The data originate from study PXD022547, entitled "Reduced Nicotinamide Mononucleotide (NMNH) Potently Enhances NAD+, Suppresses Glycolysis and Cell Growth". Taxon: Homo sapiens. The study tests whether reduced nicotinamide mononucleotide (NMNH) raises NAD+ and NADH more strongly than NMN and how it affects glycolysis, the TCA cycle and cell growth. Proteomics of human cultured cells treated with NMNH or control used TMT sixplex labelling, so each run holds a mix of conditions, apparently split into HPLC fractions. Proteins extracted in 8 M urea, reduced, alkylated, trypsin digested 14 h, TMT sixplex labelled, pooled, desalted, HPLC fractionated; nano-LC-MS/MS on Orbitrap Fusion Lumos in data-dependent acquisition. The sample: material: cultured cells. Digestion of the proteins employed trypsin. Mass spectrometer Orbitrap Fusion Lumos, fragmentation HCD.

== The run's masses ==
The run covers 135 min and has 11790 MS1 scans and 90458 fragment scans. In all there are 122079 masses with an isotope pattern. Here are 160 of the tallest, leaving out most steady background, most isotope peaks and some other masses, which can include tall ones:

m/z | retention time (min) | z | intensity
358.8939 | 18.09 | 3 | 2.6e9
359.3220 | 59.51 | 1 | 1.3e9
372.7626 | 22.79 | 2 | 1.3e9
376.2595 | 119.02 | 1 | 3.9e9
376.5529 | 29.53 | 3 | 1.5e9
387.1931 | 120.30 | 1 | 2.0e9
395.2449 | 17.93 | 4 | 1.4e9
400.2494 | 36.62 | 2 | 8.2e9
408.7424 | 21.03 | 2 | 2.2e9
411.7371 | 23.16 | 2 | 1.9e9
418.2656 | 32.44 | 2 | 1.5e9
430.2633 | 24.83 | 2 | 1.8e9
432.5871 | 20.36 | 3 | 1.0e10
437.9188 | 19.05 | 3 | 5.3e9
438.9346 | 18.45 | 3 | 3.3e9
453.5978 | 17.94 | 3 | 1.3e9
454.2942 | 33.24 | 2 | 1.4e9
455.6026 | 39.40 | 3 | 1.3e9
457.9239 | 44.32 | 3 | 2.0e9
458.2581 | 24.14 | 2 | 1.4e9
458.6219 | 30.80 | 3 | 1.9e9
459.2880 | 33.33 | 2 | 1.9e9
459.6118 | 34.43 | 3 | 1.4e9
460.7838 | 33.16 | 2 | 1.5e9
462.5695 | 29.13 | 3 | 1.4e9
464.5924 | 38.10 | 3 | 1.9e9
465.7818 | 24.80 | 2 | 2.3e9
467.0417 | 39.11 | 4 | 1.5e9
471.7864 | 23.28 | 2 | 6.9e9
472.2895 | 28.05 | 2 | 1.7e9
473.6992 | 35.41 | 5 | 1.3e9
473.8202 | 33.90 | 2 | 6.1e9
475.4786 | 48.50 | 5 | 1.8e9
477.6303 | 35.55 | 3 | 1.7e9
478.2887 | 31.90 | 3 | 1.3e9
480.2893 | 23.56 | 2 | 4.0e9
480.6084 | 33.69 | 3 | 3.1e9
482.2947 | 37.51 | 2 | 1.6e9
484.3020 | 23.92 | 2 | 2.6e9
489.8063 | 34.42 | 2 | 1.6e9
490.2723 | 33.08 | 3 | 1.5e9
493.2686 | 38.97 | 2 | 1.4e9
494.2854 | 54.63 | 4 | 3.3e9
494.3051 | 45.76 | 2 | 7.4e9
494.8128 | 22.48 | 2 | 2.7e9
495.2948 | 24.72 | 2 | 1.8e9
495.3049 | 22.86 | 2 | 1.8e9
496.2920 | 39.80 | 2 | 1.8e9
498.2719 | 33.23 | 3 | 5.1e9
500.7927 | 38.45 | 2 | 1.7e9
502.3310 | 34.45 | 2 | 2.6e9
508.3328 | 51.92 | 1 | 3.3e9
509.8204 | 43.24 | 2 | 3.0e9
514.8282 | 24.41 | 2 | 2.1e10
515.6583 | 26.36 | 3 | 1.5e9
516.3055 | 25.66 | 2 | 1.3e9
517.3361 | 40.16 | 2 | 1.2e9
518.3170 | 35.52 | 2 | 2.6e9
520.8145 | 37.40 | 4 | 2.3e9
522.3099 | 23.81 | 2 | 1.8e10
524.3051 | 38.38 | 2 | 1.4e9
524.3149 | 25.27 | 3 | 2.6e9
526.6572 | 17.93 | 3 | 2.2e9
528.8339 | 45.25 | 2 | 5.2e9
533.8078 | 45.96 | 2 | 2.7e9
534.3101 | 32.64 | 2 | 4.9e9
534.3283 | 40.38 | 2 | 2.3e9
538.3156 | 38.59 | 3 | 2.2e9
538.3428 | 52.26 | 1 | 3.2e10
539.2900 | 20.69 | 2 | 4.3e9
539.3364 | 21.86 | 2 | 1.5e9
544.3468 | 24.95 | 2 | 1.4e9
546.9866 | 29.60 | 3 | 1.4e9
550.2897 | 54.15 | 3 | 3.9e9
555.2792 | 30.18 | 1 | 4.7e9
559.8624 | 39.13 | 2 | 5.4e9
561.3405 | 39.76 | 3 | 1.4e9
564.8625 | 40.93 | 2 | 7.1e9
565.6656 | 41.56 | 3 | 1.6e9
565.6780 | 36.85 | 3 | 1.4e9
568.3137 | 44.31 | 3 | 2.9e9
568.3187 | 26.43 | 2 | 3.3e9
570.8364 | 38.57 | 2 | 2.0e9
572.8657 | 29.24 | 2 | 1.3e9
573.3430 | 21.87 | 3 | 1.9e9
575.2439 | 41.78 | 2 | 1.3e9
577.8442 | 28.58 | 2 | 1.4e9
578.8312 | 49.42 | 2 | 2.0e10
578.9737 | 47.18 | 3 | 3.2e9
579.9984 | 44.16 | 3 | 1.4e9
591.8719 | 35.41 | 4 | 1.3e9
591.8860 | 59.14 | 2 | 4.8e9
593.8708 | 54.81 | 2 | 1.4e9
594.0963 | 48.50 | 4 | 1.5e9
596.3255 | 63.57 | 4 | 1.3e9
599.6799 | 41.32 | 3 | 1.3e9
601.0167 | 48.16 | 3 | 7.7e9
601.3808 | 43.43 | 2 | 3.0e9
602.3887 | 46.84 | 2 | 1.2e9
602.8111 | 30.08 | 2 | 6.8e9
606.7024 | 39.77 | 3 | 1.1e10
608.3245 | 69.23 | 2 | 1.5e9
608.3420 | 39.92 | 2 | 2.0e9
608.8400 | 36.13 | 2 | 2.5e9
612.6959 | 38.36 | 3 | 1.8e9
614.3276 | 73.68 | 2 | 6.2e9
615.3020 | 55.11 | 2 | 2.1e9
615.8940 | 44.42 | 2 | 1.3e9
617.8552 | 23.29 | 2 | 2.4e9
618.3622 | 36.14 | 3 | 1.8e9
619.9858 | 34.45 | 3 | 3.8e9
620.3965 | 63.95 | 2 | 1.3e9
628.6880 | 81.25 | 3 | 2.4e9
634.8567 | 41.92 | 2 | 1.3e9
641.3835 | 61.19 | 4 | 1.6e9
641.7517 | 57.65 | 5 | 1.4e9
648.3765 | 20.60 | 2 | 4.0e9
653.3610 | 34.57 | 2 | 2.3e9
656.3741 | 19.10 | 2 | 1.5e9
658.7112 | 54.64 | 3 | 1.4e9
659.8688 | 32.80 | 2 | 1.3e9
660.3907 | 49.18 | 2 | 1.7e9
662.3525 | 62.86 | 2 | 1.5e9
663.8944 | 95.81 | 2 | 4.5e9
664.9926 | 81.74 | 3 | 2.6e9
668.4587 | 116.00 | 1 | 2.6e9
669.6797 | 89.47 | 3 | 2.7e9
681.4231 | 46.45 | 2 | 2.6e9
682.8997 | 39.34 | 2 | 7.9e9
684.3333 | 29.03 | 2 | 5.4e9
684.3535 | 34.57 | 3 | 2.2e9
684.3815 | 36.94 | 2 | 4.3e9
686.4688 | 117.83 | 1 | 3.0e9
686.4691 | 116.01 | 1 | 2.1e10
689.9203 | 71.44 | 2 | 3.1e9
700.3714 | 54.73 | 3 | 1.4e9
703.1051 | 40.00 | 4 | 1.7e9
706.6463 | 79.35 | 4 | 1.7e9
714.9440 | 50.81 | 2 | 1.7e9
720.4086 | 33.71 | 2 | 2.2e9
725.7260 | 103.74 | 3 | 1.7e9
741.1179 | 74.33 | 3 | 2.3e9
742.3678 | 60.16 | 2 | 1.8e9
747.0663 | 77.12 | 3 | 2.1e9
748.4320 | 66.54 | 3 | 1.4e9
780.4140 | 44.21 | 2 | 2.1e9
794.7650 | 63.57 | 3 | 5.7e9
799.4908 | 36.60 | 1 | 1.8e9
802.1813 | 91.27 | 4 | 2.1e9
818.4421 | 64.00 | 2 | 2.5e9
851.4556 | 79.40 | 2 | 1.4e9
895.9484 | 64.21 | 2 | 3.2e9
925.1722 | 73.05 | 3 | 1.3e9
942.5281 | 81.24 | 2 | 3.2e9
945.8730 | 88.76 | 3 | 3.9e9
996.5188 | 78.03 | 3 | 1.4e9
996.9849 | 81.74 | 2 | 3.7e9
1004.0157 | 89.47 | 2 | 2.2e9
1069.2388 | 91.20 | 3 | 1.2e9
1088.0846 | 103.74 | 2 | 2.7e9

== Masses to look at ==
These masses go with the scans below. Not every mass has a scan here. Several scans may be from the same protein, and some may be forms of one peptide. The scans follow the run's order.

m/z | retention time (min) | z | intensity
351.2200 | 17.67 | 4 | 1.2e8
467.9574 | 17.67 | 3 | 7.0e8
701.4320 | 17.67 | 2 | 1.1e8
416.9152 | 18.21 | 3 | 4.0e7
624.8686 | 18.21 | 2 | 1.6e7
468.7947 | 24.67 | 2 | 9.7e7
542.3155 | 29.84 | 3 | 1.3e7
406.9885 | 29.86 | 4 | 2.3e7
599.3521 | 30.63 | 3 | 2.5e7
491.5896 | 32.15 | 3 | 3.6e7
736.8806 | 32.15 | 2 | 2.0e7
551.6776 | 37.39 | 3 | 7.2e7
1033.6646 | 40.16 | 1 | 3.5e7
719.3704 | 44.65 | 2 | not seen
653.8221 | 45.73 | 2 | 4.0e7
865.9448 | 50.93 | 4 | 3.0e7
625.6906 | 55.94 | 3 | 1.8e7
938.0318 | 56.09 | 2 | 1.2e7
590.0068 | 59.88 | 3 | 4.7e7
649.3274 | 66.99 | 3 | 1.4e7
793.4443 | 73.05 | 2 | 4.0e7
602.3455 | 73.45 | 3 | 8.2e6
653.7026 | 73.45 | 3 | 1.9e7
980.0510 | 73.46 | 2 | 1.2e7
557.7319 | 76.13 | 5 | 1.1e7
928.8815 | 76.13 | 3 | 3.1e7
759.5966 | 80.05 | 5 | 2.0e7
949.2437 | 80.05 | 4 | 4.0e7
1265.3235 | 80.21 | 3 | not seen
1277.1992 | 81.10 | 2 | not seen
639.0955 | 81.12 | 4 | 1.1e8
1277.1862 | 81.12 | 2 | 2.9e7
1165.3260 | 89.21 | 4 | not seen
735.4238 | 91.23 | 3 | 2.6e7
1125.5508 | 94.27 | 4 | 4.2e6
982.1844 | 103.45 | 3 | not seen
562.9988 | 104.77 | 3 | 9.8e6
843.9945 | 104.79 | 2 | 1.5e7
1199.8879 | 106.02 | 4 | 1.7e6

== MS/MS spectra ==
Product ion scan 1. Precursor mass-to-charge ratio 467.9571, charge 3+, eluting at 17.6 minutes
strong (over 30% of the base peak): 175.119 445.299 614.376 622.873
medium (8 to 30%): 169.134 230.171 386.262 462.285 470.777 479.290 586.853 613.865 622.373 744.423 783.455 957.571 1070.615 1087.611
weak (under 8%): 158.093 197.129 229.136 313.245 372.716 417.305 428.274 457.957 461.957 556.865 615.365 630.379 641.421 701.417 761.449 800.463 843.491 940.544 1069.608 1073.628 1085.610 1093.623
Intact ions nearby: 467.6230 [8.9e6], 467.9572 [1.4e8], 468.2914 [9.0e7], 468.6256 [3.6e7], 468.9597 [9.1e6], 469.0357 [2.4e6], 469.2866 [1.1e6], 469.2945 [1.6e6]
Ions assigned: y1 +R at 175.119, y4 +NK(tmt)D at 761.449, y6 +PV at 957.571, y6^2+ at 479.290, b2 +SK(tmt) at 445.299, b4 +PV at 641.421, b6^2+ +NK(tmt) at 556.865, b7^2+ +D at 614.376, y1-NH3 at 158.093, y3-NH3 at 630.379, y4-NH3 at 744.423, y4-NH3^2+ at 372.716, y5-NH3 at 843.491, y6-NH3 at 940.544, y6-NH3^2+ at 470.777, b2-NH3 at 428.274, a2 at 417.305, prec-H2O^3+ at 461.957, prec-NH3^3+ at 462.285, internal PV-CO at 169.134, internal PV at 197.129, internal PVNK(tmt)D at 783.455, cleaved tag at 230.171
ID: SK(tmt)PVNK(tmt)DR (probable, 95%)

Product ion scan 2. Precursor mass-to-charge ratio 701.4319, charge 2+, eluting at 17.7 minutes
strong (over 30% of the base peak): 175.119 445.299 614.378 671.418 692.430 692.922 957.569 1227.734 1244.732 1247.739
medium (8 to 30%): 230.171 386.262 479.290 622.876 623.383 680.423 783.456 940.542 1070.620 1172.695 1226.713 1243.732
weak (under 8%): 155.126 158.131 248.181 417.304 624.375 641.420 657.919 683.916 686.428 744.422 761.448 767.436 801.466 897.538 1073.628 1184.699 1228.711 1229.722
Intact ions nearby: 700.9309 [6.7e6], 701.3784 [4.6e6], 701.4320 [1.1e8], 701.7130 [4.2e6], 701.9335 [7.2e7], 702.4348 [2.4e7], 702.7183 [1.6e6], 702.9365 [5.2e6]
The same neutral mass as scan 1, in a different charge state and at about the same time. Shared peaks include scan 1's b2, b4, b7^2+, y1, y4, y6 and y6^2+.
Ions assigned: y1 +R at 175.119, y4 +NK(tmt)D at 761.448, y6 +PV at 957.569, y6^2+ at 479.290, y7^2+ +K(tmt) at 657.919, b2 +SK(tmt) at 445.299, b4 +PV at 641.420, b7^2+ +NK(tmt)D at 614.378, y4-NH3 at 744.422, y6-NH3 at 940.542, a2 at 417.304, prec-H2O^2+ at 692.430, prec-NH3^2+ at 692.922, internal PVNK(tmt)D at 783.456, cleaved tag at 230.171
ID: SK(tmt)PVNK(tmt)DR (probable, 95%)

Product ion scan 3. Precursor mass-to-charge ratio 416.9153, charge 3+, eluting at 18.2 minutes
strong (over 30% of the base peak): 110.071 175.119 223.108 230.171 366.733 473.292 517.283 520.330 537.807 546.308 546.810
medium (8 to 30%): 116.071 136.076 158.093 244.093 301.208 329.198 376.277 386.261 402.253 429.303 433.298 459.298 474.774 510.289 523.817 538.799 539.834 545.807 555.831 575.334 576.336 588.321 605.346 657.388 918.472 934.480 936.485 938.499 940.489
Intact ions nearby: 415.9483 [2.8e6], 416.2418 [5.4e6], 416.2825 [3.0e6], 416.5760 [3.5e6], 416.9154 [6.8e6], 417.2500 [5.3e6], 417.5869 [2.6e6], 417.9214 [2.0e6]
Ions assigned: y1 +R at 175.119, y4^2+ +AK(tmt)E at 366.733, y6^2+ +TD at 474.774, b1 +(tmt)-A at 301.208, b2 +T at 402.253, b3 +D at 517.283, b4 +A at 588.321, b5^2+ +K(tmt) at 473.292, y1-NH3 at 158.093, cleaved tag at 230.171
ID: (tmt)-ATDAK(tmt)ER (confident, 99%)

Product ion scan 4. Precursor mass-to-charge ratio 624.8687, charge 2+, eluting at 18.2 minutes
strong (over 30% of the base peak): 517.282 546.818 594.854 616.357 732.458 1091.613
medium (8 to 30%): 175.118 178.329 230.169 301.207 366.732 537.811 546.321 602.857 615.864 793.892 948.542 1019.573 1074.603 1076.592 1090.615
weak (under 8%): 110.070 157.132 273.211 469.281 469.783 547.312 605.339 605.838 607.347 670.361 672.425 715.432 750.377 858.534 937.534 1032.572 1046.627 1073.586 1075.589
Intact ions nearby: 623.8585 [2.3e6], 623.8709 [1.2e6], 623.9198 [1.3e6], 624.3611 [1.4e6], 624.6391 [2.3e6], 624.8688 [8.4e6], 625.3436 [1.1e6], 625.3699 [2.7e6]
Same neutral mass as scan 3, in a different charge state and at about the same time. Shared peaks include scan 3's b1, b3, y1 and y4^2+.
Ions assigned: y1 +R at 175.118, y4 +AK(tmt)E at 732.458, y4^2+ at 366.732, y6 +TD at 948.542, b1 +(tmt)-A at 301.207, b3 +TD at 517.282, b6 +AK(tmt)E at 1074.603, b6^2+ at 537.811, y4-NH3 at 715.432, a1 at 273.211, a6 at 1046.627, prec-H2O^2+ at 615.864, prec-NH3^2+ at 616.357, cleaved tag at 230.169
ID: (tmt)-ATDAK(tmt)ER (likely, 75%)

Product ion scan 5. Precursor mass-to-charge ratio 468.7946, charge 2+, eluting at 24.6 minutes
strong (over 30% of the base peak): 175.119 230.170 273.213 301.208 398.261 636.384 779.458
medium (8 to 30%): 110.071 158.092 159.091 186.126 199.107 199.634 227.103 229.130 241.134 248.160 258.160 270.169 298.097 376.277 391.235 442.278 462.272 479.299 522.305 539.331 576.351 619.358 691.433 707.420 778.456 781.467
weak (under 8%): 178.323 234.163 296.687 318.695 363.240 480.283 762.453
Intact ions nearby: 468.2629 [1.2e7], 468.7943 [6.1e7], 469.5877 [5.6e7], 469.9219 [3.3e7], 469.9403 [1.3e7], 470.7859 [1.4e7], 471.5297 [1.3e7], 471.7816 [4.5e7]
Ions assigned: y1 +R at 175.119, y4 +PVA at 442.278, y5 +P at 539.331, y5^2+ at 270.169, y6 +P at 636.384, y6^2+ at 318.695, b1 +(tmt)-A at 301.208, b2 +P at 398.261, b5 +PPV at 691.433, y1-NH3 at 158.092, y2-NH3 at 229.130, y5-NH3 at 522.305, y6-NH3 at 619.358, a1 at 273.213, internal PPPV at 391.235, internal PPPVA at 462.272, cleaved tag at 230.170
ID: (tmt)-APPPVAR (confident, 98%)

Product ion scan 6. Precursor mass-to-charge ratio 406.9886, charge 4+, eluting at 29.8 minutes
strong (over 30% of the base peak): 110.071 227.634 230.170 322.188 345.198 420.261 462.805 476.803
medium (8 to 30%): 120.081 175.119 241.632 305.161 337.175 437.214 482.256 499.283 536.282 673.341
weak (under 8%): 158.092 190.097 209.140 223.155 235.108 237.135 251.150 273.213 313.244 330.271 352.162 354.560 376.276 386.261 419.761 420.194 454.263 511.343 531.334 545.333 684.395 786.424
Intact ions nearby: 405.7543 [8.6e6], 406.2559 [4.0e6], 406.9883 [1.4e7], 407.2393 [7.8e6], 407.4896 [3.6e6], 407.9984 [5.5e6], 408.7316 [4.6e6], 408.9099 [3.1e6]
Ions assigned: y1 +R at 175.119, y2 +F at 322.188, y3 +D at 437.214, y4 +V at 536.282, y5 +H at 673.341, y5^2+ at 337.175, y6 +L at 786.424, b1 +(tmt)-D at 345.198, b2 +H at 482.256, b2^2+ at 241.632, b3^2+ +K(tmt) at 420.261, b4^2+ +L at 476.803, b5^2+ +H at 545.333, y1-NH3 at 158.092, y2-NH3 at 305.161, a2 at 454.263, internal HV-CO at 209.140, internal LH-CO at 223.155, internal HV at 237.135, internal LH at 251.150, internal HVD at 352.162, immonium H at 110.071, immonium F at 120.081, cleaved tag at 230.170
ID: (tmt)-DHK(tmt)LHVDFR (confident, 99%)

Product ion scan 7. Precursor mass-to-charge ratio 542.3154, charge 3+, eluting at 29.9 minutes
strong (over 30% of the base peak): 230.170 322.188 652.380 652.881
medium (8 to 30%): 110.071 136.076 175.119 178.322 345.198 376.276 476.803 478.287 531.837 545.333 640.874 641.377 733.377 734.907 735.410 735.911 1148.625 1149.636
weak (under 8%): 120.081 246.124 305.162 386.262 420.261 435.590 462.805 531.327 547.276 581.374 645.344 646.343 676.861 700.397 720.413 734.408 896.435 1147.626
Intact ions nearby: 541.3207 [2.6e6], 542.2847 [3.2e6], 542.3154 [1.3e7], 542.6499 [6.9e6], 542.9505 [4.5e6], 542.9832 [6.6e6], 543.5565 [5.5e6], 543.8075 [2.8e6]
Same neutral mass as scan 6, at another charge and at about the same time. Recurring here: scan 6's b1, b3^2+, b4^2+, b5^2+, y1 and y2.
Ions assigned: y1 +R at 175.119, y2 +F at 322.188, y8^2+ at 640.874, b1 +(tmt)-D at 345.198, b3^2+ +HK(tmt) at 420.261, b4^2+ +L at 476.803, b5^2+ +H at 545.333, b7^2+ +VD at 652.380, y2-NH3 at 305.162, immonium H at 110.071, immonium F at 120.081, cleaved tag at 230.170, y8^2+ iso1 at 641.377
ID: (tmt)-DHK(tmt)LHVDFR (confident, 99%)

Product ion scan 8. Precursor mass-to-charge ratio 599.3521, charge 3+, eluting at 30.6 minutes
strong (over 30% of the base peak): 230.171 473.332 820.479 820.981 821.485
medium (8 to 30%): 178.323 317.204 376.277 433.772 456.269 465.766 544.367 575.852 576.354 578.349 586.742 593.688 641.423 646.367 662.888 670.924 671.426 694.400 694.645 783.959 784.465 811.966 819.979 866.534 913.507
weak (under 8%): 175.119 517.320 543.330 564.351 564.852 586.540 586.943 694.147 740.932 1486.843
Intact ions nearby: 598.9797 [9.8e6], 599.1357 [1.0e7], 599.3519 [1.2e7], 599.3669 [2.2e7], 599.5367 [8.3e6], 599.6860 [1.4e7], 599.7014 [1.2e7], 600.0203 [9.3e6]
Ions assigned: y1 +K(tmt) at 376.277, y2 +P at 473.332, y3 +A at 544.367, y6 +PPQ at 866.534, y6^2+ at 433.772, y8^2+ +QR at 575.852, b1 +(tmt)-S at 317.204, b3 +IS at 517.320, b4 +E at 646.367, b6^2+ +QR at 465.766, b6-NH3 at 913.507, cleaved tag at 230.171, y8^2+ iso1 at 576.354
ID: (tmt)-SISEQRPPQAPK(tmt) (confident, 98%)

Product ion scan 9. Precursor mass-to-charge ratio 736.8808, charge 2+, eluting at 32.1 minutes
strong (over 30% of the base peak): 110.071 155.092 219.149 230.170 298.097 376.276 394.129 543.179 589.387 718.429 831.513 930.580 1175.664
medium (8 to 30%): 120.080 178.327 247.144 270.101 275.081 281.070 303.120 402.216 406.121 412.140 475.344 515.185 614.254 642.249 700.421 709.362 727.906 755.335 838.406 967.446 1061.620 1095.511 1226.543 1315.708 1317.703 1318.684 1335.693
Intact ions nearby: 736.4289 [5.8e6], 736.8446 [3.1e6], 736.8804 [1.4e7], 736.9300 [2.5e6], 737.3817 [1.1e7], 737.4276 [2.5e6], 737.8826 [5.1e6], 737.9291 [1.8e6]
Ions assigned: y1 +K(tmt) at 376.276, y2 +V at 475.344, y3 +N at 589.387, y4 +E at 718.429, y5 +L at 831.513, y6 +V at 930.580, y7 +M at 1061.620, y8 +N at 1175.664, y9 +C(cam) at 1335.693, b2 +HC(cam) at 298.097, b3 +N at 412.140, b4 +M at 543.179, b5 +V at 642.249, b6 +L at 755.335, y4-H2O at 700.421, b3-H2O at 394.129, a2 at 270.101, a4 at 515.185, a5 at 614.254, internal C(cam)N at 275.081, internal C(cam)NM at 406.121, immonium H at 110.071, cleaved tag at 230.170
ID: HC(cam)NMVLENVK(tmt) (confident, 99%)

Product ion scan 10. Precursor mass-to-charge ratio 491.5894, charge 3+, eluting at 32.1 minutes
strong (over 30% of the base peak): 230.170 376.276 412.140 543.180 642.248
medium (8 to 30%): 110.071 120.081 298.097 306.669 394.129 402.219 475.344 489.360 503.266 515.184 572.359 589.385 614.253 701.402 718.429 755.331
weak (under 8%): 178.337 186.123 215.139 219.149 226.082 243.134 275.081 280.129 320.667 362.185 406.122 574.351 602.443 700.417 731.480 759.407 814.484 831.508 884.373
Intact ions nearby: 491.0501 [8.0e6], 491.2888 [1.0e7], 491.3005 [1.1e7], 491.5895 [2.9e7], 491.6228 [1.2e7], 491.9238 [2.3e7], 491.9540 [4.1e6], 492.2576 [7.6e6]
Same neutral mass as scan 9, at another charge and at about the same time. The peaks in common include scan 9's b4, b5, b6, y1, y2, y3, y4 and y5.
Ions assigned: y1 +K(tmt) at 376.276, y2 +V at 475.344, y3 +N at 589.385, y4 +E at 718.429, y5 +L at 831.508, b2 +HC(cam) at 298.097, b3 +N at 412.140, b4 +M at 543.180, b5 +V at 642.248, b6 +L at 755.331, b7 +E at 884.373, y3-NH3 at 572.359, y4-H2O at 700.417, y4-NH3 at 701.402, y5-NH3 at 814.484, b3-H2O at 394.129, a4 at 515.184, a5 at 614.253, internal LE-CO at 215.139, internal LE at 243.134, internal C(cam)N at 275.081, internal C(cam)NM at 406.122, immonium H at 110.071, cleaved tag at 230.170
ID: HC(cam)NMVLENVK(tmt) (confident, 99%)

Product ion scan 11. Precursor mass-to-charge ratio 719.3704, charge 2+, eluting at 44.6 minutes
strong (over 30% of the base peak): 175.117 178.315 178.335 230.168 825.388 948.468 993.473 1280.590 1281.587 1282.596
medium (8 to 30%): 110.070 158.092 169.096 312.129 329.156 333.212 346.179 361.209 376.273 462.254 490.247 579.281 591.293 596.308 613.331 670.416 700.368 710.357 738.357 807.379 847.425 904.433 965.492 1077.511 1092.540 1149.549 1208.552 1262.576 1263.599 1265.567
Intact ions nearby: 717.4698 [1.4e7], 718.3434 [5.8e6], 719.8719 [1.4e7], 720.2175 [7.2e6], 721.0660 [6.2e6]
Ions assigned: y1 +R at 175.117, y3 +GN at 346.179, y6 +PAV at 613.331, y7 +S at 700.368, y8 +F at 847.425, y9 +T at 948.468, y10 +E at 1077.511, b1 +(tmt)-M at 361.209, b2 +E at 490.247, b3 +T at 591.293, b4 +F at 738.357, b5 +S at 825.388, b7 +PA at 993.473, b8 +V at 1092.540, b9 +G at 1149.549, b10 +N at 1263.599, y1-NH3 at 158.092, y3-NH3 at 329.156, y6-NH3 at 596.308, b5-H2O at 807.379, b6-H2O at 904.433, a1 at 333.212, a2 at 462.254, prec-H2O^2+ at 710.357, internal PA at 169.096, cleaved tag at 230.168
ID: (tmt)-METFSPAVGNR (confident, 99%)

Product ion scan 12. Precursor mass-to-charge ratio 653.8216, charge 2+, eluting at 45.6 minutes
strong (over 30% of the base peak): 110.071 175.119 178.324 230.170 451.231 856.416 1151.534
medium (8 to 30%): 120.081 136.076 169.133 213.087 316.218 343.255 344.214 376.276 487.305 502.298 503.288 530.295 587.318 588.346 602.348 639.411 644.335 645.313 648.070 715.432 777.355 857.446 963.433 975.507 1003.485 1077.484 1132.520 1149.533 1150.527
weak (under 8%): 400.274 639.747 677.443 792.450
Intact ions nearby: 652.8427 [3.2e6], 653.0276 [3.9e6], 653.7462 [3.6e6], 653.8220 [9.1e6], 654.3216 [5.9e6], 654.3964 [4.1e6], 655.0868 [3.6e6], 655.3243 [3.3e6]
Ions assigned: y1 +R at 175.119, y3 +FE at 451.231, y7 at 777.355, y8 +W at 963.433, b1 +(tmt)-N at 344.214, b2 +W at 530.295, b3 +G at 587.318, b4 +G at 644.335, b6 +PD at 856.416, b7 +F at 1003.485, b8 +E at 1132.520, a1 at 316.218, a2 at 502.298, prec-NH3^2+ at 645.313, internal PD at 213.087, immonium F at 120.081, cleaved tag at 230.170
ID: (tmt)-NWGGPDFER (confident, 99%)

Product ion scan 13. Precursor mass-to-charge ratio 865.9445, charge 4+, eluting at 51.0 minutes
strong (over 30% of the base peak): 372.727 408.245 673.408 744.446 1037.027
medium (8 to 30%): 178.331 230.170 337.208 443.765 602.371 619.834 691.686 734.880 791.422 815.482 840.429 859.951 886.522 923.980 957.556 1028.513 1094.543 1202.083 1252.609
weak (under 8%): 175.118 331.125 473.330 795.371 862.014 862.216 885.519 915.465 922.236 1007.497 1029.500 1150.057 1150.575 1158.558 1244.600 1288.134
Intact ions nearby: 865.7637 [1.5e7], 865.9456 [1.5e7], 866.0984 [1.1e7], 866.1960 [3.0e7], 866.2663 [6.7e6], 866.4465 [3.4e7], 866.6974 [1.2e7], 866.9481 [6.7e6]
Ions assigned: y1 +R at 175.118, y8 at 840.429, y11^2+ +LRE at 619.834, y13^2+ +TE at 734.880, y14^2+ +L at 791.422, y15^2+ +H at 859.951, y16^2+ +Q at 923.980, y18^2+ +PE at 1037.027, y18^3+ at 691.686, y19^2+ +D at 1094.543, y21^2+ +SQ at 1202.083, y22^2+ +T at 1252.609, y23^2+ +A at 1288.134, b4 at 602.371, b5 +A at 673.408, b6 +A at 744.446, b7 +A at 815.482, b8 +A at 886.522, b9 +A at 957.556, y16-NH3^2+ at 915.465, y18-NH3^2+ at 1028.513, y20-NH3^2+ at 1150.057, internal SQD at 331.125, cleaved tag at 230.170
ID: (tmt)-VTTAAAAAATSQDPEQHLTELREPAPGTNQR (confident, 99%)

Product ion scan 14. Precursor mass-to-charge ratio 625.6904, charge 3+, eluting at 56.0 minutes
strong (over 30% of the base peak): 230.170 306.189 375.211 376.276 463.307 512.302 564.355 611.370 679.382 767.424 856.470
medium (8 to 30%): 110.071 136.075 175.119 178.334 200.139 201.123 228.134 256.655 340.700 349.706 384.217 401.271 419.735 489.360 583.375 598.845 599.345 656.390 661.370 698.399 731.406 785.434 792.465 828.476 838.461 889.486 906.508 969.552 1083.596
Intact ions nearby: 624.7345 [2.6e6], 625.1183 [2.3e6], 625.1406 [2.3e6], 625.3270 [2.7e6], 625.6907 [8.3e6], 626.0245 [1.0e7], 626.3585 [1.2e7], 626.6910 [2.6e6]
Ions assigned: y1 +K(tmt) at 376.276, y2 +S at 463.307, y3 +T at 564.355, y4 +D at 679.382, y5 +L at 792.465, y6 +N at 906.508, b3 +(tmt)-GPQ at 512.302, b4 +V at 611.370, b5 +S at 698.399, b6 +S at 785.434, b7 +A at 856.470, b8 +L at 969.552, b9 +N at 1083.596, y4-H2O at 661.370, y6-NH3 at 889.486, b6-H2O at 767.424, b7-H2O at 838.461, a4 at 583.375, a7 at 828.476, internal QV-CO at 200.139, internal QV at 228.134, cleaved tag at 230.170
ID: (tmt)-GPQVSSALNLDTSK(tmt) (confident, 99%)

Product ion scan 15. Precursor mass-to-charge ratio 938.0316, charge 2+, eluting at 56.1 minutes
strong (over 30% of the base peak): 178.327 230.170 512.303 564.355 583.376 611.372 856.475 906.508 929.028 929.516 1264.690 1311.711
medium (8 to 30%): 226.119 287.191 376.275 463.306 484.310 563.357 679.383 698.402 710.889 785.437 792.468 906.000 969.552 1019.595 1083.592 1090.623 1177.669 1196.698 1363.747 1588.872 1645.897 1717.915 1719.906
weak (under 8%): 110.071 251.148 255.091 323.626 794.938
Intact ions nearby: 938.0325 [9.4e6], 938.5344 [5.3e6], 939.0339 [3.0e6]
Same neutral mass as scan 14, at another charge and at about the same time. Shared peaks include that scan's b8, b9, y1, y2, y3, y4, y5 and y6.
Ions assigned: y1 +K(tmt) at 376.275, y2 +S at 463.306, y3 +T at 564.355, y4 +D at 679.383, y5 +L at 792.468, y6 +N at 906.508, y7 +L at 1019.595, y8 +A at 1090.623, y9 +S at 1177.669, y10 +S at 1264.690, y11 +V at 1363.747, y13 +PQ at 1588.872, y13^2+ at 794.938, b1 +(tmt)-G at 287.191, b3 +PQ at 512.303, b4 +V at 611.372, b5 +S at 698.402, b6 +S at 785.437, b7 +A at 856.475, b8 +L at 969.552, b9 +N at 1083.592, b10 +L at 1196.698, b11 +D at 1311.711, a3 at 484.310, a4 at 583.376, prec-H2O^2+ at 929.028, prec-NH3^2+ at 929.516, internal PQ at 226.119, cleaved tag at 230.170
ID: (tmt)-GPQVSSALNLDTSK(tmt) (confident, 99%)

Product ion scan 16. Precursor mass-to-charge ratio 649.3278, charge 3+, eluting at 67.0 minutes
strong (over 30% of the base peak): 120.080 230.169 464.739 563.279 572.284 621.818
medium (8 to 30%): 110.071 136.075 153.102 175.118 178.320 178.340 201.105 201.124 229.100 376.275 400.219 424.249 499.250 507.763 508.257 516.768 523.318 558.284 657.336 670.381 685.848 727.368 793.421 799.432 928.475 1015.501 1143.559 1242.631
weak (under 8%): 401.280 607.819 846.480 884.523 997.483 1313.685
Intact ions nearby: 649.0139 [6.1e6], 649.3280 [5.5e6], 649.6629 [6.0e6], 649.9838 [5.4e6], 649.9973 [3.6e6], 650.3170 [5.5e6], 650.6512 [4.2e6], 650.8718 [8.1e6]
Ions assigned: y1 +K(tmt) at 376.275, y2 +M(ox) at 523.318, y3 +F at 670.381, y4 +E at 799.432, y4^2+ at 400.219, y5 +E at 928.475, y5^2+ at 464.739, immonium F at 120.080
ID: (tmt)-IDVMGGSEEEFM(ox)K(tmt) (unlikely, 35%)

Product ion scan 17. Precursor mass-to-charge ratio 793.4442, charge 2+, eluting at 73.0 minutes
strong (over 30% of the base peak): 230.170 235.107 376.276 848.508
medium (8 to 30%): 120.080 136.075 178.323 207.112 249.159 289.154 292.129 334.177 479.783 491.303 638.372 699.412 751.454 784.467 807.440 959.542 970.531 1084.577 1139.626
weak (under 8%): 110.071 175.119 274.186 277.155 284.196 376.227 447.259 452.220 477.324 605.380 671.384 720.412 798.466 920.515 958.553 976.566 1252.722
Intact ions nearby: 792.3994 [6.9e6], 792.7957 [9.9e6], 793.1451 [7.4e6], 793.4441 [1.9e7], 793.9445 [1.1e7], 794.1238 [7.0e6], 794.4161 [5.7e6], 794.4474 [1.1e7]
Ions assigned: y1 +K(tmt) at 376.276, y2 +D at 491.303, y3 +F at 638.372, y4 +L at 751.454, y5 +P at 848.508, y6 +Q at 976.566, y7 +Y at 1139.626, y8 +L at 1252.722, b2 +YA at 235.107, b3 +V at 334.177, b4 +L at 447.259, y6-H2O at 958.553, y6-NH3 at 959.542, y6-H2O^2+ at 479.783, a2 at 207.112, internal LY-CO at 249.159, internal LY at 277.155, internal AVL at 284.196, internal YQ at 292.129, immonium F at 120.080, immonium Y at 136.075, cleaved tag at 230.170
ID: YAVLYQPLFDK(tmt) (confident, 99%)

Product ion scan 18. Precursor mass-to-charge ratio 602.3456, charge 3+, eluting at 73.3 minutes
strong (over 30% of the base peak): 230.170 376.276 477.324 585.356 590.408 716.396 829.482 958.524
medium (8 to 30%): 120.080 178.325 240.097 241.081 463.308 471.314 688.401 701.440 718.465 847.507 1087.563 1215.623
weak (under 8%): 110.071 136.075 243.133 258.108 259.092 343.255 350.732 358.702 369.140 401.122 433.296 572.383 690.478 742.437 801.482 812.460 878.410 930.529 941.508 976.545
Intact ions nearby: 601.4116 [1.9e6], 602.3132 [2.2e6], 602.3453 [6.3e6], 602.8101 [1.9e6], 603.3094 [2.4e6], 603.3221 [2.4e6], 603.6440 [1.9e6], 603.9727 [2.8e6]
Ions assigned: y1 +K(tmt) at 376.276, y2 +T at 477.324, y3 +L at 590.408, y4 +Q at 718.465, y5 +E at 847.507, y6 +E at 976.545, b1 +(tmt)-L at 343.255, b2 +Q at 471.314, b3 +N at 585.356, b4 +M at 716.396, b5 +L at 829.482, b6 +E at 958.524, b7 +E at 1087.563, b8 +Q at 1215.623, y4-NH3 at 701.440, y4-H2O^2+ at 350.732, b5-NH3 at 812.460, a4 at 688.401, a5 at 801.482, a6 at 930.529, internal EQ-H2O at 240.097, internal EE-H2O at 241.081, internal LE at 243.133, internal EQ at 258.108, internal EE at 259.092, cleaved tag at 230.170
ID: (tmt)-LQNMLEEQLTK(tmt) (confident, 99%)

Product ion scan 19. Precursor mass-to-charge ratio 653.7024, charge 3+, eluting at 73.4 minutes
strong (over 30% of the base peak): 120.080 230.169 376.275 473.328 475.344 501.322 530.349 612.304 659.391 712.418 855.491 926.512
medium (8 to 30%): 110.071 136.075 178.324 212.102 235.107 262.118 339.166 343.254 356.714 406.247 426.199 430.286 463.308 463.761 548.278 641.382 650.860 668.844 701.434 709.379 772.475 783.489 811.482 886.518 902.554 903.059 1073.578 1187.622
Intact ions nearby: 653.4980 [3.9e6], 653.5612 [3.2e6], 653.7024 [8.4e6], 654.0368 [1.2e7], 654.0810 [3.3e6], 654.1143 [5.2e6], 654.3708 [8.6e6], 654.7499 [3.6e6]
Ions assigned: y1 +K(tmt) at 376.275, y2 +P at 473.328, y3 +G at 530.349, y4 +E at 659.391, y5 +L at 772.475, y6 +N at 886.518, b1 +(tmt)-I at 343.254, b2 +S at 430.286, b3 +A at 501.322, b5 +PN at 712.418, b6 +V at 811.482, b7 +D at 926.512, b8 +F at 1073.578, b9 +N at 1187.622, y4-H2O at 641.382, a6 at 783.489, internal PN at 212.102, internal FN at 262.118, internal PNVD at 426.199, immonium F at 120.080, cleaved tag at 230.169
ID: (tmt)-ISAPNVDFNLEGPK(tmt) (confident, 99%)

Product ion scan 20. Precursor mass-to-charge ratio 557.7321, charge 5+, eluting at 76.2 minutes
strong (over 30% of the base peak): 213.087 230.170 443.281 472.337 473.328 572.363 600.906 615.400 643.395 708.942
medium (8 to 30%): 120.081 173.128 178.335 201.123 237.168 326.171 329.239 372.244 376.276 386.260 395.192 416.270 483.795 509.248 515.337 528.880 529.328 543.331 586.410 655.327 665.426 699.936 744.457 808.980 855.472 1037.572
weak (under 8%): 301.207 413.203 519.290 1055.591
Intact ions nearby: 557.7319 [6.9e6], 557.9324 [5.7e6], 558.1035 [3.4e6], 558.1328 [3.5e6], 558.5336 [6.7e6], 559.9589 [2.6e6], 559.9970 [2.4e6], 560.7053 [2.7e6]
Ions assigned: y1 +K(tmt) at 376.276, y2 +P at 473.328, y2^2+ at 237.168, y3 +L at 586.410, y4^2+ +K(tmt) at 472.337, y5^2+ +I at 528.880, y7^2+ +GS at 600.906, y8^2+ +E at 665.426, y9^2+ +S at 708.942, y10^2+ +A at 744.457, y11^2+ +E at 808.980, b1 +(tmt)-V at 329.239, b2 +S at 416.270, b3 +V at 515.337, b4 +G at 572.363, b5 +A at 643.395, b7 +PD at 855.472, b9 +LS at 1055.591, y9-H2O^2+ at 699.936, b9-H2O at 1037.572, a5 at 615.400, internal LS-CO at 173.128, internal LS at 201.123, internal PD at 213.087, internal PDL at 326.171, internal PDLS at 413.203, internal PDLSLE at 655.327, cleaved tag at 230.170
ID: (tmt)-VSVGAPDLSLEASEGSIK(tmt)LPK(tmt) (confident, 99%)

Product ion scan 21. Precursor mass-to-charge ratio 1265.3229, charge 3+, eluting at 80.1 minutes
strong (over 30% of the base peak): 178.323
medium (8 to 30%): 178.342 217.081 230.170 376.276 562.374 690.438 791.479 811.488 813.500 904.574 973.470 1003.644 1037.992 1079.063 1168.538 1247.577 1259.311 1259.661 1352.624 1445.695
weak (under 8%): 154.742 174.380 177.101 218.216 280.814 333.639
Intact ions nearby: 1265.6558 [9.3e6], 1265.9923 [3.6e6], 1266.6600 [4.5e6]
Ions assigned: y1 +K(tmt) at 376.276, y3 +SV at 562.374, y4 +Q at 690.438, y5 +T at 791.479, y6 +L at 904.574, y7 +V at 1003.644, b2 +SE at 217.081, b14^2+ at 973.470, b15^2+ +E at 1037.992, b17^2+ +FN at 1168.538, b19^2+ +TG at 1247.577, b23^2+ at 1445.695, prec-H2O^3+ at 1259.311, prec-NH3^3+ at 1259.661, cleaved tag at 230.170
ID: SEMTPEELQK(tmt)REEEEFNTGPLSVLTQSVK(tmt) (probable, 90%)

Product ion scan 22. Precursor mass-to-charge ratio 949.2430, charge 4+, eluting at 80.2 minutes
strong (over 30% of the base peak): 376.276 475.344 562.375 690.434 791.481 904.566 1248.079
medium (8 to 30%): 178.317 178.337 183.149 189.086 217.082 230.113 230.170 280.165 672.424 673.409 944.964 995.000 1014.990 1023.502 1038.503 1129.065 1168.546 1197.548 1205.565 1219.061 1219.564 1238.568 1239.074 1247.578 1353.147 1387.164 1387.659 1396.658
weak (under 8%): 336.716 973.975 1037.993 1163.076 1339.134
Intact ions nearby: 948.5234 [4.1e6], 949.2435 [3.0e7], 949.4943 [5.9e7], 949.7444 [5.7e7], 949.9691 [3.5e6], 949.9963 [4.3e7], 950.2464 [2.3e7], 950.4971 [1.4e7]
Same neutral mass as scan 21, at another charge and at about the same time. The peaks in common include scan 21's b15^2+, b17^2+, b19^2+, y1, y3, y4, y5 and y6.
Ions assigned: y1 +K(tmt) at 376.276, y2 +V at 475.344, y3 +S at 562.375, y4 +Q at 690.434, y5 +T at 791.481, y6 +L at 904.566, b2 +SE at 217.082, b15^2+ at 1037.993, b17^2+ +FN at 1168.546, b18^2+ +T at 1219.061, b19^2+ +G at 1247.578, y4-H2O at 672.424, y4-NH3 at 673.409, y4-H2O^2+ at 336.716, b19-H2O^2+ at 1238.568, b19-NH3^2+ at 1239.074, b22-H2O^2+ at 1387.164, b22-NH3^2+ at 1387.659, a2 at 189.086, internal TQ at 230.113, cleaved tag at 230.170, b15^2+ iso1 at 1038.503, b18^2+ iso1 at 1219.564, b19^2+ iso1 at 1248.079
ID: SEMTPEELQK(tmt)REEEEFNTGPLSVLTQSVK(tmt) (probable, 90%)

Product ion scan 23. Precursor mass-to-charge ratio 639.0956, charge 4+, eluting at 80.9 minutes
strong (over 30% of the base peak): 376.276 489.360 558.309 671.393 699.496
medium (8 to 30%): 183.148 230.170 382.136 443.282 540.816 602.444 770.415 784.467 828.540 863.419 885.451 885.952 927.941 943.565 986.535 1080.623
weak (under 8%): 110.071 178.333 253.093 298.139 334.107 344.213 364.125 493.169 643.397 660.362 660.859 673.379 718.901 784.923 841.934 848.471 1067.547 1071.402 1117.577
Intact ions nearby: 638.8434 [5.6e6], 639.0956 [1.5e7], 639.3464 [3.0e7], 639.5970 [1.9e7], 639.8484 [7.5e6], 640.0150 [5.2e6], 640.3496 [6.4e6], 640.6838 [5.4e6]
Ions assigned: y1 +K(tmt) at 376.276, y2 +L at 489.360, y3 +I at 602.444, y4 +P at 699.496, y5 +E at 828.540, y6 +D at 943.565, y7 +H at 1080.623, y7^2+ at 540.816, y10^2+ +VQE at 718.901, y12^2+ +DM at 841.934, y13^2+ +S at 885.451, b1 +(tmt)-N at 344.213, b2 +V at 443.282, b3 +D at 558.309, b4 +L at 671.393, b7 +LSD at 986.535, b8 +M at 1117.577, b13^2+ at 863.419, b14^2+ +E at 927.941, y9-H2O^2+ at 660.362, y9-NH3^2+ at 660.859, a4 at 643.397, internal HD at 253.093, internal SDM at 334.107, internal EHD-H2O at 364.125, internal EHD at 382.136, immonium H at 110.071, cleaved tag at 230.170, y13^2+ iso1 at 885.952
ID: (tmt)-NVDLLSDMVQEHDEPILK(tmt) (confident, 99%)

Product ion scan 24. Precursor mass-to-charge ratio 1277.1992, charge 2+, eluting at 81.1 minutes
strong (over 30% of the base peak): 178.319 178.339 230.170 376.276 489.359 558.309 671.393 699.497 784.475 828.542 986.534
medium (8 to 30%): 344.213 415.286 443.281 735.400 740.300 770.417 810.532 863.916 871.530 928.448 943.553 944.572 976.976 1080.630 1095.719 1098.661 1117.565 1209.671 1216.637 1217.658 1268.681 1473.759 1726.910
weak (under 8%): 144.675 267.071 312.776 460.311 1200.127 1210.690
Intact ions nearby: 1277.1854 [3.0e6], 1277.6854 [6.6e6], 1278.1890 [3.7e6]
The same neutral mass as scan 23, in a different charge state and at about the same time. Shared peaks include that scan's b4, b7, b8, y1, y2, y4, y5 and y7.
Ions assigned: y1 +K(tmt) at 376.276, y2 +L at 489.359, y4 +PI at 699.497, y5 +E at 828.542, y7 +HD at 1080.630, y8 +E at 1209.671, b1 +(tmt)-N at 344.213, b2 +V at 443.281, b3 +D at 558.309, b4 +L at 671.393, b5 +L at 784.475, b7 +SD at 986.534, b8 +M at 1117.565, b9 +V at 1216.637, b11 +QE at 1473.759, y5-H2O at 810.532, a2 at 415.286, prec-NH3^2+ at 1268.681, cleaved tag at 230.170
ID: (tmt)-NVDLLSDMVQEHDEPILK(tmt) (probable, 90%)

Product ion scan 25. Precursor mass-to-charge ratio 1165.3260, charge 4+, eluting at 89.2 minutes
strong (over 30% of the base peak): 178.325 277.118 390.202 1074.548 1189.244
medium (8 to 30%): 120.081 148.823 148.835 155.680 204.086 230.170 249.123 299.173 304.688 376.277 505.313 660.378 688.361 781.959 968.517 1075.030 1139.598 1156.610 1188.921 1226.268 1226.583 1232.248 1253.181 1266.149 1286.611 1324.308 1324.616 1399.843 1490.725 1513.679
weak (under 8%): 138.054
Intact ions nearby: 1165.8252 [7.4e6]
Ions assigned: y1 +K(tmt) at 376.277, y2 +E at 505.313, y9^2+ at 781.959, y12^2+ +EED at 968.517, y14^2+ +PD at 1074.548, y15^2+ +K(tmt) at 1253.181, y23^3+ at 1189.244, y24^3+ +E at 1232.248, y25^3+ +Y at 1286.611, y26^3+ +I at 1324.308, b2 +FE at 277.118, b3 +I at 390.202, b6 +INA at 688.361, a2 at 249.123, internal INA at 299.173, immonium F at 120.081, cleaved tag at 230.170
ID: FEIINAIYEPTEEEC(cam)EWK(tmt)PDEEDEISEELK(tmt)EK(tmt) (probable, 90%)

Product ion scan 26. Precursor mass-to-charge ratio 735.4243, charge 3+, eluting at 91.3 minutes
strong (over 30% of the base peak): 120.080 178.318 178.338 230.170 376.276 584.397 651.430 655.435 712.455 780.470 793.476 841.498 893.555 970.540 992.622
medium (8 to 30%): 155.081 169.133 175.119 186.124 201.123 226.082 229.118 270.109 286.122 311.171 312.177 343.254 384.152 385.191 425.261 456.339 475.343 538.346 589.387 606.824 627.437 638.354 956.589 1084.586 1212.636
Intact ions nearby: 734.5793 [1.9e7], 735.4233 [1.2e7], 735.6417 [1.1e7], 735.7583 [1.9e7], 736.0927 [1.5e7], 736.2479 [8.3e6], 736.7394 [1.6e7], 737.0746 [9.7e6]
Ions assigned: y1 +R at 175.119, y2 +H at 312.177, y3 +I at 425.261, y4 +L at 538.346, y5 +L at 651.430, y6 +E at 780.470, y7 +L at 893.555, y8 +V at 992.622, b1 +(tmt)-L at 343.254, b2 +L at 456.339, b3 +Q at 584.397, b4 +A at 655.435, b5 +G at 712.455, b6 +E at 841.498, b7 +E at 970.540, b8 +N at 1084.586, b9 +Q at 1212.636, a4 at 627.437, cleaved tag at 230.170
ID: (tmt)-LLQAGEENQVLELLIHR (confident, 99%)

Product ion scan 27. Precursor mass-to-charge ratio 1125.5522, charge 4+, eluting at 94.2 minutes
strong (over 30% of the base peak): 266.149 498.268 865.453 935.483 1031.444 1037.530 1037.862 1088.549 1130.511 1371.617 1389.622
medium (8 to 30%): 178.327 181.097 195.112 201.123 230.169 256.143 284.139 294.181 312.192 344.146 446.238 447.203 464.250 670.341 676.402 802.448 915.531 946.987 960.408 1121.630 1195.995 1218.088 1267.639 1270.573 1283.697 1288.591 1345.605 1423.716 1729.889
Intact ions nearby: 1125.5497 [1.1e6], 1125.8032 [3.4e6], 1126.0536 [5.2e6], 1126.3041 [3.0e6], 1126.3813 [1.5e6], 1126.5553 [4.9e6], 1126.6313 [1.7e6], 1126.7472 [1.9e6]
Ions assigned: y4 at 498.268, y8 at 1283.697, y11 +PWY at 1729.889, y11^2+ at 865.453, y12^2+ +Y at 946.987, y14^2+ +PW at 1088.549, y17^2+ +SGD at 1218.088, y18^2+ +V at 1267.639, y24^3+ at 1037.530, b3 +DLD at 344.146, b9 at 960.408, b10 +A at 1031.444, b11 +V at 1130.511, b13 +SA at 1288.591, b14 +T at 1389.622, b13-H2O at 1270.573, b14-H2O at 1371.617, a2 at 201.123, internal PP at 195.112, internal PW-CO at 256.143, internal PPA at 266.149, internal PW at 284.139, internal PTL-H2O at 294.181, internal PTL at 312.192, internal PWY at 447.203, internal PPAPT at 464.250, cleaved tag at 230.169, y24^3+ iso1 at 1037.862
ID: DLDFSTSHGAVSATPPAPTLVSGDPWYPWYNWK(tmt)QPPER (probable, 90%)

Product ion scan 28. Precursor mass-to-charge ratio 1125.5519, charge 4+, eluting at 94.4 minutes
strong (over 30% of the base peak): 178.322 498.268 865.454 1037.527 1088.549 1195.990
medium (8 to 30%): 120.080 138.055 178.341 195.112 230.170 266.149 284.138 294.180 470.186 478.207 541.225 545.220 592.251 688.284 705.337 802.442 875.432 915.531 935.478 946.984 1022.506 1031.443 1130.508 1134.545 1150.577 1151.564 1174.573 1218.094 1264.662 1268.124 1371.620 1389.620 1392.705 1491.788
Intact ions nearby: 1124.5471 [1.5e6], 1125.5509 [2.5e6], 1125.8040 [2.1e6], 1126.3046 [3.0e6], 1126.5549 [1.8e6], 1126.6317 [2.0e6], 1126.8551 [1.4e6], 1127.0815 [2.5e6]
The same precursor as scan 27 and at about the same time. Recurring here: scan 27's b11, b14, y4, y11^2+, y12^2+, y14^2+, y17^2+ and y24^3+.
Ions assigned: y4 at 498.268, y11^2+ at 865.454, y12^2+ +Y at 946.984, y14^2+ +PW at 1088.549, y16^2+ +GD at 1174.573, y17^2+ +S at 1218.094, y24^3+ at 1037.527, b10 at 1031.443, b11 +V at 1130.508, b14 +SAT at 1389.620, b14-H2O at 1371.620, internal PP at 195.112, internal PPA at 266.149, internal PW at 284.138, immonium F at 120.080, cleaved tag at 230.170
ID: DLDFSTSHGAVSATPPAPTLVSGDPWYPWYNWK(tmt)QPPER (possible, 60%)

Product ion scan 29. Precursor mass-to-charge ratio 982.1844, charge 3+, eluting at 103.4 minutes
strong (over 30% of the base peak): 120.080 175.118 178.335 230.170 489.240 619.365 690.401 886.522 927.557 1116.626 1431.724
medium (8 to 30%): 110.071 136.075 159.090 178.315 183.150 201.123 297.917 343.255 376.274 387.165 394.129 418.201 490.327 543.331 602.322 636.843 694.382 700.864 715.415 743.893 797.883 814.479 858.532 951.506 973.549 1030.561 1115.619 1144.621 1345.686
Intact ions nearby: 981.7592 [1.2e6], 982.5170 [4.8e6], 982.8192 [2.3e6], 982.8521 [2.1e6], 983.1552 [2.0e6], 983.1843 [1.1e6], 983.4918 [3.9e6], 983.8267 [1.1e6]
Ions assigned: y1 +R at 175.118, y4 +AGD at 418.201, y5 +A at 489.240, y6 +L at 602.322, y7 +I at 715.415, y8 +V at 814.479, y9 +L at 927.557, y11 +GM at 1115.619, y14 +SND at 1431.724, b2 +(tmt)-FL at 490.327, b3 +E at 619.365, b4 +A at 690.401, b6 +PV at 886.522, b7 +S at 973.549, b8 +G at 1030.561, b9 +N at 1144.621, a6 at 858.532, a9 at 1116.626, internal LS at 201.123, immonium F at 120.080, cleaved tag at 230.170
ID: (tmt)-FLEAPVSGNQQLSNDGMLVILAAGDR (confident, 99%)

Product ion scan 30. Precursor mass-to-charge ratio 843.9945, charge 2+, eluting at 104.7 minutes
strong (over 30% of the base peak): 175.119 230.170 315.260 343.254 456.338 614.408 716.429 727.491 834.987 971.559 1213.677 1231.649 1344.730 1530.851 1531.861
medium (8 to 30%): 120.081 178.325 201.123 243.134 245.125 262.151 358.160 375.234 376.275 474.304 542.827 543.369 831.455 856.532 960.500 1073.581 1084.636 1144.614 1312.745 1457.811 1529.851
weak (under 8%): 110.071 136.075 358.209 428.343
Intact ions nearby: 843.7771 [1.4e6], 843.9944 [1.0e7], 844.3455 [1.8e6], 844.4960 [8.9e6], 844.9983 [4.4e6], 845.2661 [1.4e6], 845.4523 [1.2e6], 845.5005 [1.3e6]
Ions assigned: y1 +R at 175.119, y2 +S at 262.151, y3 +L at 375.234, y4 +V at 474.304, y6 +LE at 716.429, y7 +D at 831.455, y8 +E at 960.500, y9 +L at 1073.581, y10 +A at 1144.614, y11 +S at 1231.649, y12 +L at 1344.730, b1 +(tmt)-L at 343.254, b2 +L at 456.338, b3 +S at 543.369, b4 +A at 614.408, b5 +L at 727.491, b6 +E at 856.532, b7 +D at 971.559, b8 +L at 1084.636, b9 +E at 1213.677, b10 +V at 1312.745, y2-NH3 at 245.125, y3-NH3 at 358.209, a1 at 315.260, a2 at 428.343, prec-H2O^2+ at 834.987, internal LS at 201.123, internal LE at 243.134, internal LED at 358.160, cleaved tag at 230.170
ID: (tmt)-LLSALEDLEVLSR (confident, 99%)

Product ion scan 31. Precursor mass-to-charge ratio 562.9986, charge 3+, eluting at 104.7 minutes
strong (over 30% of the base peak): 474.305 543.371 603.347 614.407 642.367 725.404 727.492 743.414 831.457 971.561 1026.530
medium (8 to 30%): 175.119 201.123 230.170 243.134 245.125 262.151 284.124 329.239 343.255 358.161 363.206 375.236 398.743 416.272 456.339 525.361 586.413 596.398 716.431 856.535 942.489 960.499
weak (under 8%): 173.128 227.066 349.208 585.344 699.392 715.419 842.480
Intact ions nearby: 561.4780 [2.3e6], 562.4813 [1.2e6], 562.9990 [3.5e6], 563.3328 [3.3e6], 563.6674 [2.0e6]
Same neutral mass as scan 30, in a different charge state and at about the same time. The peaks in common include that scan's b7, y1, y2, y3, y4, y6, y7 and y8.
Ions assigned: y1 +R at 175.119, y2 +S at 262.151, y3 +L at 375.236, y4 +V at 474.305, y5 +E at 603.347, y6 +L at 716.431, y7 +D at 831.457, y8 +E at 960.499, b1 +(tmt)-L at 343.255, b2 +L at 456.339, b3 +S at 543.371, b4 +A at 614.407, b5 +L at 727.492, b6 +E at 856.535, b7 +D at 971.561, y2-NH3 at 245.125, y8-H2O at 942.489, b3-H2O at 525.361, b4-H2O at 596.398, a4 at 586.413, internal LS-CO at 173.128, internal LS at 201.123, internal LE at 243.134, internal LED at 358.161, cleaved tag at 230.170
ID: (tmt)-LLSALEDLEVLSR (confident, 99%)

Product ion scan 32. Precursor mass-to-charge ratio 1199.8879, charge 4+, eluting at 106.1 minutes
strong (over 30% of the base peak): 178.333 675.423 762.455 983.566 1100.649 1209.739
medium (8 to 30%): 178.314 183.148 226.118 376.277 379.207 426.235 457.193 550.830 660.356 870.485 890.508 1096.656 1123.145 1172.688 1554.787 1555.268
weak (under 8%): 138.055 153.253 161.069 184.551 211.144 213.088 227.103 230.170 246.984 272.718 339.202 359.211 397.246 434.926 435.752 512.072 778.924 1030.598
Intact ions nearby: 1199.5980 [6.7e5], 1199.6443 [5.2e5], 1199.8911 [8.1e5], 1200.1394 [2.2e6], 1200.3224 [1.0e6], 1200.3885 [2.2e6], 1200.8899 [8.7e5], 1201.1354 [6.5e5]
Ions assigned: y1 +K(tmt) at 376.277, y4 +PTT at 675.423, y5 +S at 762.455, y6 +Q at 890.508, y8 +PL at 1100.649, y8^2+ at 550.830, y12^2+ at 778.924, b1 +(tmt)-E at 359.211, b4 +GPF at 660.356, b6 +PL at 870.485, b7 +I at 983.566, b8 +L at 1096.656, b9 +L at 1209.739, b26-H2O^2+ at 1554.787, b26-NH3^2+ at 1555.268, internal PL-CO at 183.148, internal PL at 211.144, internal PQ at 226.118, internal PE at 227.103, internal LPQ at 339.202, internal PLQS at 426.235, internal PETE at 457.193, cleaved tag at 230.170
ID: (tmt)-EGPFPLILLPQFGGYWIEGTNHEITSIPETEPLQSPTTK(tmt) picked at isotope +1 (probable, 90%)

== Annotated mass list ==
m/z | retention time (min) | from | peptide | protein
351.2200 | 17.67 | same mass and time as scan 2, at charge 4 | SK(tmt)PVNK(tmt)DR | SNRPD2
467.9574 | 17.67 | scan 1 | SK(tmt)PVNK(tmt)DR | SNRPD2
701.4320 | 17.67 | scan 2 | SK(tmt)PVNK(tmt)DR | SNRPD2
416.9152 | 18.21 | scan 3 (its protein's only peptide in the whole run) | (tmt)-ATDAK(tmt)ER | OSBPL11 (rests on one peptide)
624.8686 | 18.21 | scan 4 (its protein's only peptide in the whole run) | (tmt)-ATDAK(tmt)ER (uncertain) | OSBPL11, if the peptide is right (rests on one peptide)
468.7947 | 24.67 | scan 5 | (tmt)-APPPVAR | NHSL3
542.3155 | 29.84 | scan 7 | (tmt)-DHK(tmt)LHVDFR | MRPS18B
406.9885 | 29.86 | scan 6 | (tmt)-DHK(tmt)LHVDFR | MRPS18B
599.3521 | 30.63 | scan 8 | (tmt)-SISEQRPPQAPK(tmt) | NHSL3
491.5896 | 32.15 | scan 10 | HC(cam)NMVLENVK(tmt) | SNRPD2
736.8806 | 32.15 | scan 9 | HC(cam)NMVLENVK(tmt) | SNRPD2
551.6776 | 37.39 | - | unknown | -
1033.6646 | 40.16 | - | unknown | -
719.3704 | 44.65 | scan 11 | (tmt)-METFSPAVGNR | HAUS6
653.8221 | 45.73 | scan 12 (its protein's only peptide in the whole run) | (tmt)-NWGGPDFER | CCDC9 (rests on one peptide)
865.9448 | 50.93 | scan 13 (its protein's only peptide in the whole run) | (tmt)-VTTAAAAAATSQDPEQHLTELREPAPGTNQR | COPS7A (rests on one peptide)
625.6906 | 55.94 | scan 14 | (tmt)-GPQVSSALNLDTSK(tmt) | AHNAK
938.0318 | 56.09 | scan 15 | (tmt)-GPQVSSALNLDTSK(tmt) | AHNAK
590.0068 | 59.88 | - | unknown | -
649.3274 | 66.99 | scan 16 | (tmt)-IDVMGGSEEEFM(ox)K(tmt) (only a guess) | HAUS6, if the peptide is right
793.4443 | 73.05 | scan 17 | YAVLYQPLFDK(tmt) | NAP1L1
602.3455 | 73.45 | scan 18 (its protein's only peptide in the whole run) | (tmt)-LQNMLEEQLTK(tmt) | GRIPAP1 (rests on one peptide)
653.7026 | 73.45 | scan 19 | (tmt)-ISAPNVDFNLEGPK(tmt) | AHNAK
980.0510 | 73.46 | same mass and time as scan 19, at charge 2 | (tmt)-ISAPNVDFNLEGPK(tmt) | AHNAK
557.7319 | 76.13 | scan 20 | (tmt)-VSVGAPDLSLEASEGSIK(tmt)LPK(tmt) | AHNAK
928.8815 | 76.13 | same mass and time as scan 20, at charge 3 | (tmt)-VSVGAPDLSLEASEGSIK(tmt)LPK(tmt) | AHNAK
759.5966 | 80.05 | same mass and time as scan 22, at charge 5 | SEMTPEELQK(tmt)REEEEFNTGPLSVLTQSVK(tmt) | SNRPD2
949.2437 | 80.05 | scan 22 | SEMTPEELQK(tmt)REEEEFNTGPLSVLTQSVK(tmt) | SNRPD2
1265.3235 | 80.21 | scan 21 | SEMTPEELQK(tmt)REEEEFNTGPLSVLTQSVK(tmt) | SNRPD2
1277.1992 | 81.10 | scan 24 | (tmt)-NVDLLSDMVQEHDEPILK(tmt) | NAP1L1
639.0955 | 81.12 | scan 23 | (tmt)-NVDLLSDMVQEHDEPILK(tmt) | NAP1L1
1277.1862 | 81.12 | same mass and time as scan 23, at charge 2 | (tmt)-NVDLLSDMVQEHDEPILK(tmt) | NAP1L1
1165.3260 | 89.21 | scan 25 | FEIINAIYEPTEEEC(cam)EWK(tmt)PDEEDEISEELK(tmt)EK(tmt) | NAP1L1
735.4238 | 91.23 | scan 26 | (tmt)-LLQAGEENQVLELLIHR | MED4
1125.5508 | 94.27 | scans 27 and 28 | DLDFSTSHGAVSATPPAPTLVSGDPWYPWYNWK(tmt)QPPER | MRPS18B
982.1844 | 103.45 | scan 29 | (tmt)-FLEAPVSGNQQLSNDGMLVILAAGDR | GLYR1
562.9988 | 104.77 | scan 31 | (tmt)-LLSALEDLEVLSR | MED4
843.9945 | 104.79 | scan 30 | (tmt)-LLSALEDLEVLSR | MED4
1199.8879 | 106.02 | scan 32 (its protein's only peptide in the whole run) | (tmt)-EGPFPLILLPQFGGYWIEGTNHEITSIPETEPLQSPTTK(tmt) picked at isotope +1 | RAP1GAP (rests on one peptide)

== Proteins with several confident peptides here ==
- Scans 1, 2, 9, 10, 21 and 22: 3 peptides of Small nuclear ribonucleoprotein Sm D2 (SNRPD2, P62316). These scans cover residues 9-37, 62-71 and 87-94 of its 118 residues.
- Scans 5 and 8: 2 peptides of NHS-like protein 3 (NHSL3, Q9P206). These scans cover residues 946-957 and 962-968 of its 1035 residues.
- Scans 6, 7 and 27: 2 peptides of Small ribosomal subunit protein mS40 (MRPS18B, Q9Y676). These scans cover residues 110-118 and 174-211 of its 258 residues. Scan 28 may belong here too.
- Scans 14, 15, 19 and 20: 3 peptides of Neuroblast differentiation-associated protein AHNAK (AHNAK, Q09666). These scans cover residues 5385-5405, 5447-5460 and 5599-5612 of its 5890 residues.
- Scans 17, 23, 24 and 25: 3 peptides of Nucleosome assembly protein 1-like 1 (NAP1L1, P55209). These scans cover residues 106-116, 118-149 and 177-194 of its 391 residues.
- Scans 26, 30 and 31: 2 peptides of Mediator of RNA polymerase II transcription subunit 4 (MED4, Q9NPJ6). These scans cover residues 30-42 and 56-72 of its 270 residues.